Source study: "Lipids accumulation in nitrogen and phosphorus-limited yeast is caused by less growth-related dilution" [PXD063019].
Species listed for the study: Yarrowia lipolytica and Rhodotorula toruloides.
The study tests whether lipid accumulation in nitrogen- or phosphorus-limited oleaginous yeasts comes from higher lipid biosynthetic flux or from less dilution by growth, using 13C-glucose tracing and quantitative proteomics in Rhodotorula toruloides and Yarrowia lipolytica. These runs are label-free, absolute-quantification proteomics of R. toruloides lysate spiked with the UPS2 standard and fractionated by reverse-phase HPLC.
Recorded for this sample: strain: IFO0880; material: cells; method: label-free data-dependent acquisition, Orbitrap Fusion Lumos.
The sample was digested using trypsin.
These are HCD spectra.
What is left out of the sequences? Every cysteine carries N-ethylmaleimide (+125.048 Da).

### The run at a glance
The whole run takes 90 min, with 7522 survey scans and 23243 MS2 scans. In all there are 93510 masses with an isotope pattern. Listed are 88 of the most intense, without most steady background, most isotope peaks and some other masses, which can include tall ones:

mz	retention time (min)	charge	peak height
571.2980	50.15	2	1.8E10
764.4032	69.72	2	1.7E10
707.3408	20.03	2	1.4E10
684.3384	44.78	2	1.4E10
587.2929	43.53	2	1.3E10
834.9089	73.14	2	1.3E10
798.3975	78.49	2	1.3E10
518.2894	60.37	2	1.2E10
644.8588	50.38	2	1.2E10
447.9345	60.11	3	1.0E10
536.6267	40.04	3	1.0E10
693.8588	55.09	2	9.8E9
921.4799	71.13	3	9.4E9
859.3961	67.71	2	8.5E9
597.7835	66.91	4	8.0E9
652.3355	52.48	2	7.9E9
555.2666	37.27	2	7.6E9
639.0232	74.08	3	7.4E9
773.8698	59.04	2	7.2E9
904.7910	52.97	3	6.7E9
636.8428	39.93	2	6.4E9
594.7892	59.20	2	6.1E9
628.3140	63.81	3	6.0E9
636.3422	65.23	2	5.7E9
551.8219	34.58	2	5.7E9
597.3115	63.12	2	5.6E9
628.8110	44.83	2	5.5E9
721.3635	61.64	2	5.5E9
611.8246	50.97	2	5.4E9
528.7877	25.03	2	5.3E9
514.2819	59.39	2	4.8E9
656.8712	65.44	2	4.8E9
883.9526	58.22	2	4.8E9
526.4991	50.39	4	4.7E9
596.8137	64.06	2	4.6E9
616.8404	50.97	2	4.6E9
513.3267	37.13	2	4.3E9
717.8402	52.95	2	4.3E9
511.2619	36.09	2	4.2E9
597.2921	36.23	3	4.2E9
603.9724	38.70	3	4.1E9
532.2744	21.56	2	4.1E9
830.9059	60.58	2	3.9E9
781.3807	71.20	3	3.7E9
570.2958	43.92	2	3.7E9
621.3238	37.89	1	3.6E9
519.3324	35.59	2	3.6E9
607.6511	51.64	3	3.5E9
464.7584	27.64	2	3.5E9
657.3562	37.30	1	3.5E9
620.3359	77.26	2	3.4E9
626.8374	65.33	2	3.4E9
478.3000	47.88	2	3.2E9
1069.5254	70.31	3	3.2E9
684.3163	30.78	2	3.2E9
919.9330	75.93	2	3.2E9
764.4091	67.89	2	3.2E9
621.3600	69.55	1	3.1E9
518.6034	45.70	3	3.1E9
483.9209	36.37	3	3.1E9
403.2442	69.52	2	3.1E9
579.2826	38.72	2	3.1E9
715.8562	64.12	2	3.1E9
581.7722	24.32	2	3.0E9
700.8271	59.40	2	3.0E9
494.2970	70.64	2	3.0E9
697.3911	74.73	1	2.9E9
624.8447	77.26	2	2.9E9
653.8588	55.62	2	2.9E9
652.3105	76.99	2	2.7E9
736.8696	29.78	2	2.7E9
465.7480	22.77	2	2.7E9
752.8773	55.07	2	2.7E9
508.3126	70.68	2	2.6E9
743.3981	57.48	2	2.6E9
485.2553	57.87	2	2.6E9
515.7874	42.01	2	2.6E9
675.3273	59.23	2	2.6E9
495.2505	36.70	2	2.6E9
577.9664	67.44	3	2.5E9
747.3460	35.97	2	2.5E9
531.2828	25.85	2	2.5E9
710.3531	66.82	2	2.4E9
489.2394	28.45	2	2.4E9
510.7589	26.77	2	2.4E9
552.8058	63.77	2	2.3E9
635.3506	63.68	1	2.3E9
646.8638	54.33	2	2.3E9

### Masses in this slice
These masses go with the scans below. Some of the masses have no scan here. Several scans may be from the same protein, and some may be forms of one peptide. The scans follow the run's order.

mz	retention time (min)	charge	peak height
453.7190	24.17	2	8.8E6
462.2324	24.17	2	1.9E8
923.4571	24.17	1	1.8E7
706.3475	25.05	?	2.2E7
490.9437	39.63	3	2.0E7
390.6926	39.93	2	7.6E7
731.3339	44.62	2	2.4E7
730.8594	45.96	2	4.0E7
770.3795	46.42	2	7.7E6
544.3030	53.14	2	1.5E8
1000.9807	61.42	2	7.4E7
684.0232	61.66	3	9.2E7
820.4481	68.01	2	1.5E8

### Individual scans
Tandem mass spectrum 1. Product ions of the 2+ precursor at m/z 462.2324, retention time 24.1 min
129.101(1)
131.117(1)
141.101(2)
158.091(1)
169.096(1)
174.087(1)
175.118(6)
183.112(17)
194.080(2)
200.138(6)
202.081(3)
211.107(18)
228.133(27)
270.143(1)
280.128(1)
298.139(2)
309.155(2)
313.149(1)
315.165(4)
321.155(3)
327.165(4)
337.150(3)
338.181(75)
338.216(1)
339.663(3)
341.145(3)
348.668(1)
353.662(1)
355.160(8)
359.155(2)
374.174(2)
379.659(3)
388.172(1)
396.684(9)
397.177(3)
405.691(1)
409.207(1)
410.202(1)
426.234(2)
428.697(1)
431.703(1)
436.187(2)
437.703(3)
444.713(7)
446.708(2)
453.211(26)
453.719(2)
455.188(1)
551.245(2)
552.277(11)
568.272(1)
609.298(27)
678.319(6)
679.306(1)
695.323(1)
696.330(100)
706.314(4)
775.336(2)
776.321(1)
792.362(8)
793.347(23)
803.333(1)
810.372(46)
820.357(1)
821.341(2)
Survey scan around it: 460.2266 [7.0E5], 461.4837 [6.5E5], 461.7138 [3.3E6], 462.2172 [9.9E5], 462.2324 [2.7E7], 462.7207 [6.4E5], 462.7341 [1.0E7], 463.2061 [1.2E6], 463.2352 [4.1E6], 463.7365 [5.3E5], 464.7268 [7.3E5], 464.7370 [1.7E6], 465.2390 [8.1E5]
Best candidate: LNSGVDYR, 99%
From: U6 snRNA-associated Sm-like protein LSm6 (FGENESH: predicted gene_10.234, A0A0K3CQQ2)
Ions assigned:
- 158.091: y1-NH3
- 174.087: int(NS-CO)
- 175.118: y1
- 200.138: a2
- 202.081: int(NS)
- 211.107: b2-NH3
- 228.133: b2
- 298.139: b3-NH3
- 315.165: b3
- 321.155: y2-NH3
- 338.181: y2
- 339.663: y6-H2O²⁺
- 348.668: y6²⁺
- 355.160: b4-NH3
- 359.155: int(SGVD)
- 396.684: y7-H2O²⁺
- 397.177: y7-NH3²⁺
- 405.691: y7²⁺
- 436.187: y3-NH3
- 453.211: y3
- 453.719: parent-NH3²⁺
- 552.277: y4
- 568.272: b6-H2O
- 609.298: y5
- 678.319: y6-H2O
- 679.306: y6-NH3
- 696.330: y6
- 792.362: y7-H2O
- 793.347: y7-NH3
- 810.372: y7

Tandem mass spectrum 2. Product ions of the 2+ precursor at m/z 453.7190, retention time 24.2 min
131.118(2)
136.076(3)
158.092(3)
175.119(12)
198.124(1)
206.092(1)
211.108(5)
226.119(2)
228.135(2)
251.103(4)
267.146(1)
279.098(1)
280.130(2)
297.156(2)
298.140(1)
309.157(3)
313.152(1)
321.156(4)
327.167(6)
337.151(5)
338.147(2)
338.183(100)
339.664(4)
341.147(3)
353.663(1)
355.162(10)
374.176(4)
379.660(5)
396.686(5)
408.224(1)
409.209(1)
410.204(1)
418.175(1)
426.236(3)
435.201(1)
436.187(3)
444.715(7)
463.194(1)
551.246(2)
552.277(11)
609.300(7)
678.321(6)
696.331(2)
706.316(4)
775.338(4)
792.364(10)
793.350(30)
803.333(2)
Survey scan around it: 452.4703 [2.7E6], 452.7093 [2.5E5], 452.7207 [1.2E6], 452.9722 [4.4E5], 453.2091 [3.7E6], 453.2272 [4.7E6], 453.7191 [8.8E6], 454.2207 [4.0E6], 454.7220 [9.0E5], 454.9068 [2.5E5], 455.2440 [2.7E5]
Relative to scan 1, this peptide measures about 17.03 Da lighter. Recurring here: that scan's y1, y2, y4, y5 and y6. Moved by the same mass: scan 1's b2 to 211.108, b3 to 298.140, y7 to 793.350.
Best candidate: LN(-nh3)SGVDYR, 75% or something unlisted, 25%
From: U6 snRNA-associated Sm-like protein LSm6 (FGENESH: predicted gene_10.234, A0A0K3CQQ2), if the peptide is right
Ions assigned:
- 136.076: imm. Y
- 158.092: y1-NH3
- 175.119: y1
- 211.108: b2
- 251.103: int(DY-CO)
- 279.098: int(DY)
- 280.130: b3-H2O
- 298.140: b3
- 321.156: y2-NH3
- 327.167: a4
- 337.151: b4-H2O
- 338.183: y2
- 339.664: y6-H2O²⁺
- 341.147: int(N(-nh3)SGV)
- 355.162: b4
- 435.201: y3-H2O
- 436.187: y3-NH3
- 444.715: parent-H2O²⁺
- 551.246: b6-H2O
- 552.277: y4
- 609.300: y5
- 678.321: y6-H2O
- 696.331: y6
- 775.338: y7-H2O
- 793.350: y7

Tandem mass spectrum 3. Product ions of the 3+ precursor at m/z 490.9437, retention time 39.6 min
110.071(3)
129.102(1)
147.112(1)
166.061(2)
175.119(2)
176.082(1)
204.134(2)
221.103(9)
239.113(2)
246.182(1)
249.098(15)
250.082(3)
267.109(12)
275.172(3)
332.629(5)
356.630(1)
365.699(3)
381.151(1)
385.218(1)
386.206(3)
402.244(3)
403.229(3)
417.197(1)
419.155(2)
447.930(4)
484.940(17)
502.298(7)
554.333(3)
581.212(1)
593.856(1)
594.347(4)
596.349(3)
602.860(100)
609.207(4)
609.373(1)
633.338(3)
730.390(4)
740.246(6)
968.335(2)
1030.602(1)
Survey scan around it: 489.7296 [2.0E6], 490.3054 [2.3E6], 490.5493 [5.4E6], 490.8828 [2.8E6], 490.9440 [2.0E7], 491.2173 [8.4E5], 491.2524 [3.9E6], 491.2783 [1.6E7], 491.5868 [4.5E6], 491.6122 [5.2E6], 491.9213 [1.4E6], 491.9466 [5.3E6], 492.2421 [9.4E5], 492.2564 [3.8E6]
Best candidate: EHPELLRPLPNR, 85% or something unlisted, 15%
From: FGENESH: predicted gene_12.102 protein (FGENESH: predicted gene_12.102, A0A0K3CSB8)
Ions assigned:
- 110.071: imm. H
- 175.119: y1
- 239.113: a2
- 249.098: b2-H2O
- 267.109: b2
- 402.244: y10³⁺
- 447.930: y11³⁺
- 484.940: parent-H2O³⁺
- 554.333: y9²⁺
- 593.856: y10-H2O²⁺
- 594.347: y10-NH3²⁺
- 596.349: y5
- 602.860: y10²⁺
- 609.373: int(PELLR)
Probably mixed in: NEHCMPMVQAGK (3+), giving y1 147.112, y2 204.134, y3 275.172, b3 381.151, y4 403.229, y5 502.298, b4 609.207, y6 633.338, y7 730.390, b5 740.246, b7 968.335

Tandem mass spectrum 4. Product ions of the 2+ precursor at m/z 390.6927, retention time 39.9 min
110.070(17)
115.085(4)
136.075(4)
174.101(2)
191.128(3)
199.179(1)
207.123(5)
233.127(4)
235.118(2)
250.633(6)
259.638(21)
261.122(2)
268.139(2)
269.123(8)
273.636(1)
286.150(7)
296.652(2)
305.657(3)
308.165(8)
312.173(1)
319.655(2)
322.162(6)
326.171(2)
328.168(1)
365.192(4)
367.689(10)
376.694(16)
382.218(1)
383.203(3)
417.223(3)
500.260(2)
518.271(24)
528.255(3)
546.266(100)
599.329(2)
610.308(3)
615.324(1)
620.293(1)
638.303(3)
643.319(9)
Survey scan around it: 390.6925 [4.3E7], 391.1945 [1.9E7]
Best candidate: not identified

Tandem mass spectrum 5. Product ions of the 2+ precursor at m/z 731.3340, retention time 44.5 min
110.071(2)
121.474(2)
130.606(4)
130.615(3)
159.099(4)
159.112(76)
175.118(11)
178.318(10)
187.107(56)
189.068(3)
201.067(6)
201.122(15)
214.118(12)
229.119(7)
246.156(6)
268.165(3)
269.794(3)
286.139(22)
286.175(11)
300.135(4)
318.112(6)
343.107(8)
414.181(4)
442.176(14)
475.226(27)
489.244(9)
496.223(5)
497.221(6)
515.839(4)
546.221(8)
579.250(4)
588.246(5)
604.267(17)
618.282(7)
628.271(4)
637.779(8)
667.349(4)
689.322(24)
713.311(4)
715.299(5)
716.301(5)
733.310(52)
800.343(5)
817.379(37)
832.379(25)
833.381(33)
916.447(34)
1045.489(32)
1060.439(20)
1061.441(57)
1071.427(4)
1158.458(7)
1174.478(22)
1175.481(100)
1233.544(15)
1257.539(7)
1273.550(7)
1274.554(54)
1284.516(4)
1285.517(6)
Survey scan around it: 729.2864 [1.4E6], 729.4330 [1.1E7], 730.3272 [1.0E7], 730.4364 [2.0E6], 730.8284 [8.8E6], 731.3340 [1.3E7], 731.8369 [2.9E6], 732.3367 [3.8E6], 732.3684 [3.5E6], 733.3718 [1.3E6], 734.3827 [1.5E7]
Best candidate: DLGMEVQAENEAR, 99%
From: BY PROTMAP: gi|472584259|gb|EMS21865.1| arylalkylamine N-acetyltransferase [Rhodosporidium toruloides NP11] gi|647394415|emb|CDR35644.1| RHTO0S01e03950g1_1 [Rhodosporidium toruloides] (FGENESH: predicted gene_10.183, A0A0K3CM13)
Ions assigned:
- 175.118: y1
- 201.122: a2
- 229.119: b2
- 246.156: y2
- 286.139: b3
- 318.112: int(GME)
- 489.244: y4
- 546.221: b5
- 618.282: y5
- 689.322: y6
- 817.379: y7
- 916.447: y8
- 1045.489: y9
- 1233.544: y11
Probably mixed in: SVVNCVEEGGGER (2+), giving b2 187.107, b3 286.175, y5 475.226, y6 604.267, b5 628.271, y7 733.310, y8 832.379, y9 1060.439, y10 1174.478, y11 1273.550

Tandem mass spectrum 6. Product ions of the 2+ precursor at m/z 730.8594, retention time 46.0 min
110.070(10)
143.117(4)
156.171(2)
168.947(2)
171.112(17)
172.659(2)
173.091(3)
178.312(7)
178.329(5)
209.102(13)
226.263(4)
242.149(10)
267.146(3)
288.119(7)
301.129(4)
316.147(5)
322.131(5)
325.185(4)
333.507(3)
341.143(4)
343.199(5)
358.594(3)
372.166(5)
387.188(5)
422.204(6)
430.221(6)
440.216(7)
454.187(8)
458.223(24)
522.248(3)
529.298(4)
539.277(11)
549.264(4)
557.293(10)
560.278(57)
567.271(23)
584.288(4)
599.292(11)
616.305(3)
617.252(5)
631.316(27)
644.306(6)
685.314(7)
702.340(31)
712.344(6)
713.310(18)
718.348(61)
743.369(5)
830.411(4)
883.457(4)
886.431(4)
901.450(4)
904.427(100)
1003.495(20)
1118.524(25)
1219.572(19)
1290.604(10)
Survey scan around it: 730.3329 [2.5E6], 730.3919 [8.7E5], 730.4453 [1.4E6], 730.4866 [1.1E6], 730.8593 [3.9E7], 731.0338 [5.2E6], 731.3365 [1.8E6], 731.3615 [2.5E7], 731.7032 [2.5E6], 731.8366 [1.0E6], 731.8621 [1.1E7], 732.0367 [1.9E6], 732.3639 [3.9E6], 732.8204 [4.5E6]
Best candidate: VAATDVWSAPGSSGR, 99%
From: Cysteine-rich PDZ-binding protein (FGENESH: predicted gene_6.55, A0A061BJB9)
Ions assigned:
- 143.117: a2
- 171.112: b2
- 173.091: int(AT)
- 242.149: b3
- 288.119: int(ATD)
- 325.185: b4-H2O
- 343.199: b4
- 387.188: int(ATDV)
- 440.216: b5-H2O
- 458.223: b5
- 529.298: a6
- 539.277: b6-H2O
- 557.293: b6
- 560.278: y6
- 631.316: y7
- 718.348: y8
- 743.369: b7
- 830.411: b8
- 901.450: b9
- 904.427: y9
- 1003.495: y10
- 1118.524: y11
- 1219.572: y12
- 1290.604: y13

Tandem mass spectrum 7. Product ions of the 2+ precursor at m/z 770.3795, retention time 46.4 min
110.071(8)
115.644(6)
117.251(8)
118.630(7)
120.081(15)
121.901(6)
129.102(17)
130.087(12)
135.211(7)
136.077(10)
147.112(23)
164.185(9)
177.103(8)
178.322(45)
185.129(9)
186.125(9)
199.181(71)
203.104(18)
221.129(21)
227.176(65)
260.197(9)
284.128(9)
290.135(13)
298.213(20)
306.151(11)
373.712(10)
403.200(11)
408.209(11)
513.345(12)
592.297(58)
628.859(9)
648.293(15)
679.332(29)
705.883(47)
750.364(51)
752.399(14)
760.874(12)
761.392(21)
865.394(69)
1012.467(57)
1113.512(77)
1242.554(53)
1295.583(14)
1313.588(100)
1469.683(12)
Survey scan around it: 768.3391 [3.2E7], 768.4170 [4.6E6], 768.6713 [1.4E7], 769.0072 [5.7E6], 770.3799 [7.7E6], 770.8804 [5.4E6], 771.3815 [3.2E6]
Best candidate: ILAETFDASPSSSSK, 99%
From: CnHHK4 protein (AAT19DRAFT_11443, A0A2S9ZWT2)
Ions assigned:
- 120.081: imm. F
- 129.102: y1-H2O
- 130.087: y1-NH3
- 147.112: y1
- 185.129: int(LA)
- 199.181: a2
- 227.176: b2
- 298.213: b3
- 408.209: y4
- 592.297: y6
- 648.293: y13-H2O²⁺
- 679.332: y7
- 750.364: y8
- 865.394: y9
- 1012.467: y10
- 1113.512: y11
- 1242.554: y12
- 1295.583: y13-H2O
- 1313.588: y13

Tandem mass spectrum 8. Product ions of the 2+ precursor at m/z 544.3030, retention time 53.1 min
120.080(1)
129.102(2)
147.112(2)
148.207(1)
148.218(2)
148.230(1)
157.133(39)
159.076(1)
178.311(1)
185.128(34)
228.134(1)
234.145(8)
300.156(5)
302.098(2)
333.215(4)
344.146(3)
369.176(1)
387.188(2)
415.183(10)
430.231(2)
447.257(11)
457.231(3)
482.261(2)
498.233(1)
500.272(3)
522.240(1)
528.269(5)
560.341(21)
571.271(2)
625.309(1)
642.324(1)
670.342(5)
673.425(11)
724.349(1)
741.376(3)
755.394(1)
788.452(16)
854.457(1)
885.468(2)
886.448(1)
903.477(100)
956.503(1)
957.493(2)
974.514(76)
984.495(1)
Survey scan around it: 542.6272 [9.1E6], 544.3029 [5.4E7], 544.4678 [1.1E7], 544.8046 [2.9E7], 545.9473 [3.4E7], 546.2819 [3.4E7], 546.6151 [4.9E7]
Best candidate: IADDILNVSK, 99%
From: CnHHK4 protein (AAT19DRAFT_11443, A0A2S9ZWT2)
Ions assigned:
- 129.102: y1-H2O
- 147.112: y1
- 157.133: a2
- 185.128: b2
- 228.134: int(LN)
- 234.145: y2
- 300.156: b3
- 302.098: int(ADD)
- 333.215: y3
- 344.146: int(DDI)
- 387.188: a4
- 415.183: b4
- 430.231: y4-NH3
- 447.257: y4
- 457.231: int(DDIL)
- 500.272: a5
- 528.269: b5
- 560.341: y5
- 673.425: y6
- 755.394: b7
- 788.452: y7
- 854.457: b8
- 885.468: y8-H2O
- 886.448: y8-NH3
- 903.477: y8
- 956.503: y9-H2O
- 957.493: y9-NH3
- 974.514: y9

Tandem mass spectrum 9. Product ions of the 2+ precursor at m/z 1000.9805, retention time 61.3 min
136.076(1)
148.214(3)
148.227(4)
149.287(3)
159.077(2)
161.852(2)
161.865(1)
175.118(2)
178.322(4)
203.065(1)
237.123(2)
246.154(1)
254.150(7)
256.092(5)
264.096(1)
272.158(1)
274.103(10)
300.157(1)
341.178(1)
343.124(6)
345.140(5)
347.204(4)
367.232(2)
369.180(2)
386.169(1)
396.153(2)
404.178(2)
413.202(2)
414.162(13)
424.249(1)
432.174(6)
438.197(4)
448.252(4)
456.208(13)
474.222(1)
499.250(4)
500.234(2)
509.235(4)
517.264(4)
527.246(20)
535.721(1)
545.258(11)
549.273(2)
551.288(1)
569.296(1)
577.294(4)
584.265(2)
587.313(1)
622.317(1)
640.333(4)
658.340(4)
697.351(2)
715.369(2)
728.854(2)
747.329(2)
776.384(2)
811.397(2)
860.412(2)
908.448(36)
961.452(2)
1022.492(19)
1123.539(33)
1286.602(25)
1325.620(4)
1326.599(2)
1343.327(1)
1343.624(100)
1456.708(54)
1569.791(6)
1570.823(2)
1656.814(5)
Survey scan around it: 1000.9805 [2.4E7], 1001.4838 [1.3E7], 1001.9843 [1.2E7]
Best candidate: ASDASIIGYTNPSFETTAR, 99%
From: CnHHK4 protein (AAT19DRAFT_11443, A0A2S9ZWT2)
Ions assigned:
- 136.076: imm. Y
- 159.077: b2
- 175.118: y1
- 203.065: int(SD)
- 246.154: y2
- 254.150: int(ASI-H2O)
- 256.092: b3-H2O
- 272.158: int(ASI)
- 274.103: b3
- 345.140: b4
- 347.204: y3
- 404.178: a5
- 414.162: b5-H2O
- 432.174: b5
- 448.252: y4
- 517.264: a6
- 527.246: b6-H2O
- 545.258: b6
- 577.294: y5
- 640.333: b7-H2O
- 658.340: b7
- 697.351: b8-H2O
- 715.369: b8
- 728.854: y13²⁺
- 811.397: y7
- 860.412: b9-H2O
- 908.448: y8
- 1022.492: y9
- 1123.539: y10
- 1286.602: y11
- 1325.620: y12-H2O
- 1326.599: y12-NH3
- 1343.624: y12
- 1456.708: y13
- 1569.791: y14
- 1656.814: y15

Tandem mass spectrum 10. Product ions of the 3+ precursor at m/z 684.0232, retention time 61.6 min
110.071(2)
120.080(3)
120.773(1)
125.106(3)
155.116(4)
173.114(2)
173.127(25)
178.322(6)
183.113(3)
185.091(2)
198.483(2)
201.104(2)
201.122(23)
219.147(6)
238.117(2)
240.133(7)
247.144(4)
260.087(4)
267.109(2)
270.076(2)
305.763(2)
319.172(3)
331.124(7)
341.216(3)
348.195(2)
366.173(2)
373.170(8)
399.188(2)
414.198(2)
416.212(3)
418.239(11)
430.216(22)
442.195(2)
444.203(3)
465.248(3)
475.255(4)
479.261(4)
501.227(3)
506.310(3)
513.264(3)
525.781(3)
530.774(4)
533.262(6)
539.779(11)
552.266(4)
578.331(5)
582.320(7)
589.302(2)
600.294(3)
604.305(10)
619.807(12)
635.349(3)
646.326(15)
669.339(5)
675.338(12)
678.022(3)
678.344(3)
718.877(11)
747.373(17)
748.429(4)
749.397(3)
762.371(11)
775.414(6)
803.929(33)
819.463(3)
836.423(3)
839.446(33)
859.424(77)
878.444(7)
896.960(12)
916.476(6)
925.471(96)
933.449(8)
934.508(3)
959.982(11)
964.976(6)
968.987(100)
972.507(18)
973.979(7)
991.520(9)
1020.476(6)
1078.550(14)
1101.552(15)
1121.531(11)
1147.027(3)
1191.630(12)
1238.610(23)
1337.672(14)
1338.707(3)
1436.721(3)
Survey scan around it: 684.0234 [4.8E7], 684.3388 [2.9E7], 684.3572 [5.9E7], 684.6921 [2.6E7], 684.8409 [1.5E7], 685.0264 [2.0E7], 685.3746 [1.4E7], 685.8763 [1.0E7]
Best candidate: LSGDAGLVVHELPSAADVSGR, 99%
From: CnHHK4 protein (AAT19DRAFT_11443, A0A2S9ZWT2)
Ions assigned:
- 110.071: imm. H
- 173.127: a2
- 183.113: b2-H2O
- 185.091: int(PS)
- 201.122: b2
- 240.133: b3-H2O
- 260.087: int(SGD)
- 267.109: int(HE)
- 319.172: y3
- 331.124: int(SGDA)
- 341.216: int(AGLV)
- 366.173: int(VHE)
- 373.170: b4
- 416.212: a5
- 418.239: y4
- 430.216: y9²⁺
- 442.195: int(PSAAD)
- 444.203: b5
- 475.255: b10²⁺
- 479.261: int(VHEL)
- 501.227: b6
- 530.774: b11-H2O²⁺
- 533.262: y5
- 539.779: b11²⁺
- 604.305: y6
- 619.807: y12²⁺
- 669.339: y13²⁺
- 675.338: y7
- 678.022: parent-H2O³⁺
- 678.344: parent-NH3³⁺
- 718.877: y14²⁺
- 762.371: y8
- 775.414: y15²⁺
- 803.929: y16²⁺
- 839.446: y17²⁺
- 859.424: y9
- 896.960: y18²⁺
- 916.476: y19-H2O²⁺
- 925.471: y19²⁺
- 959.982: y20-H2O²⁺
- 968.987: y20²⁺
- 972.507: y10
- 1078.550: b11
- 1101.552: y11
- 1191.630: b12
- 1238.610: y12
- 1337.672: y13
Probably mixed in: VFTSWTGGGAAASR (2+), giving b2 247.144, y7 589.302, y8 646.326, y9 747.373, y10 933.449, y11 1020.476, y12 1121.531

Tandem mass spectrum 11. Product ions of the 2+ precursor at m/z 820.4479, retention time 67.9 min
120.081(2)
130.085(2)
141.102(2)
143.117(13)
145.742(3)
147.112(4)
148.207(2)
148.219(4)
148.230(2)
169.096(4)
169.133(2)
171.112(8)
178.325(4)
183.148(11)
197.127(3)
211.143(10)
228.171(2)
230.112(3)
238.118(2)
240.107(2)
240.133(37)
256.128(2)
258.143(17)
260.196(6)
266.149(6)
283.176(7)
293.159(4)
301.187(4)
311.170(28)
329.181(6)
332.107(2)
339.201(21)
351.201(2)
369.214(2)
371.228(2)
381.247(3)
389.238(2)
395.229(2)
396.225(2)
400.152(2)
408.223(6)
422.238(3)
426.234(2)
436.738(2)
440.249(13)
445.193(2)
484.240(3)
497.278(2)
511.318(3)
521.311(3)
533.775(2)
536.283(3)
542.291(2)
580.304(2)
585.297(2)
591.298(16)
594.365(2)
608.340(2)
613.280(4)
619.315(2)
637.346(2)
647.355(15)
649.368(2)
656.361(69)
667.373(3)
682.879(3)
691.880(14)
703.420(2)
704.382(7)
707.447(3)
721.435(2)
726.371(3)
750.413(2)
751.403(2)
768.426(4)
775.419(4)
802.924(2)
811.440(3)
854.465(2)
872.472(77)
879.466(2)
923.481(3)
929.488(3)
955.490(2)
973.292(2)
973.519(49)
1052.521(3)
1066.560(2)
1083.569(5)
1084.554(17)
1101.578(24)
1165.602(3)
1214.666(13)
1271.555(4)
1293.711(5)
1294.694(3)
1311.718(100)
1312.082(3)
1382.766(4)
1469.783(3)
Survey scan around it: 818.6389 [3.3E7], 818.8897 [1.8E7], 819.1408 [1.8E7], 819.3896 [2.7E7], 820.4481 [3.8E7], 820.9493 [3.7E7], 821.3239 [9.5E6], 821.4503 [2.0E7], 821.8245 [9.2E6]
Best candidate: GLSAPLQTPAISDELK, 99%
From: CnHHK4 protein (AAT19DRAFT_11443, A0A2S9ZWT2)
Ions assigned:
- 130.085: y1-NH3
- 141.102: int(AP-CO)
- 143.117: a2
- 147.112: y1
- 169.096: int(AP)
- 171.112: b2
- 183.148: int(PL-CO)
- 211.143: int(PL)
- 230.112: int(QT)
- 238.118: int(SAP-H2O)
- 240.133: b3-H2O
- 256.128: int(SAP)
- 258.143: b3
- 260.196: y2
- 301.187: a4
- 311.170: b4-H2O
- 329.181: b4
- 332.107: int(SDE)
- 339.201: int(PLQ)
- 369.214: int(LSAP)
- 371.228: y3-H2O
- 389.238: y3
- 408.223: b5-H2O
- 426.234: b5
- 436.738: y8²⁺
- 440.249: int(PLQT)
- 445.193: int(ISDE)
- 484.240: int(PAISD)
- 521.311: b6-H2O
- 542.291: y10-H2O²⁺
- 591.298: y5
- 608.340: int(PLQTPA)
- 613.280: int(PAISDE)
- 647.355: y12-H2O²⁺
- 649.368: b7-H2O
- 656.361: y12²⁺
- 667.373: b7
- 682.879: y13-H2O²⁺
- 691.880: y13²⁺
- 704.382: y6
- 750.413: b8-H2O
- 751.403: b8-NH3
- 768.426: b8
- 775.419: y7
- 811.440: parent-H2O²⁺
- 854.465: y8-H2O
- 872.472: y8
- 973.519: y9
- 1083.569: y10-H2O
- 1084.554: y10-NH3
- 1101.578: y10
- 1214.666: y11
- 1293.711: y12-H2O
- 1294.694: y12-NH3
- 1311.718: y12
- 1382.766: y13
- 1469.783: y14

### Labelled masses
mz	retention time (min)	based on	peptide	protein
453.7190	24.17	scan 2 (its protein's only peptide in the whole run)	LN(-nh3)SGVDYR (uncertain)	U6 snRNA-associated Sm-like protein LSm6 (A0A0K3CQQ2), if the peptide is right (rests on one peptide)
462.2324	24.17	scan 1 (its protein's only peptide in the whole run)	LNSGVDYR	U6 snRNA-associated Sm-like protein LSm6 (A0A0K3CQQ2) (rests on one peptide)
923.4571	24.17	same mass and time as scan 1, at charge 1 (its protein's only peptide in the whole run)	LNSGVDYR	U6 snRNA-associated Sm-like protein LSm6 (A0A0K3CQQ2) (rests on one peptide)
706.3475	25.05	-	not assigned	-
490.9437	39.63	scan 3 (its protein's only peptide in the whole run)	EHPELLRPLPNR	FGENESH: predicted gene_12.102 protein (A0A0K3CSB8) (rests on one peptide)
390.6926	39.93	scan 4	not assigned	-
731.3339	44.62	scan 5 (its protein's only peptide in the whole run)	DLGMEVQAENEAR	BY PROTMAP: gi|472584259|gb|EMS21865.1| arylalkylamine N-acetyltransferase [Rhodosporidium toruloides NP11] gi|647394415|emb|CDR35644.1| RHTO0S01e03950g1_1 [Rhodosporidium toruloides] (A0A0K3CM13) (rests on one peptide)
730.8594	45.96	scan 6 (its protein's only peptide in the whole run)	VAATDVWSAPGSSGR	Cysteine-rich PDZ-binding protein (A0A061BJB9) (rests on one peptide)
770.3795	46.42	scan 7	ILAETFDASPSSSSK	CnHHK4 protein (A0A2S9ZWT2)
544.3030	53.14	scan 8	IADDILNVSK	CnHHK4 protein (A0A2S9ZWT2)
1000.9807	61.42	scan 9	ASDASIIGYTNPSFETTAR	CnHHK4 protein (A0A2S9ZWT2)
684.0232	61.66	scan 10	LSGDAGLVVHELPSAADVSGR	CnHHK4 protein (A0A2S9ZWT2)
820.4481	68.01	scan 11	GLSAPLQTPAISDELK	CnHHK4 protein (A0A2S9ZWT2)

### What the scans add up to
- Scans 7, 8, 9, 10 and 11: 5 peptides of CnHHK4 protein (AAT19DRAFT_11443, A0A2S9ZWT2). These scans cover residues 124-138, 783-798, 1031-1051, 1193-1211 and 2145-2154 of its 2546 residues.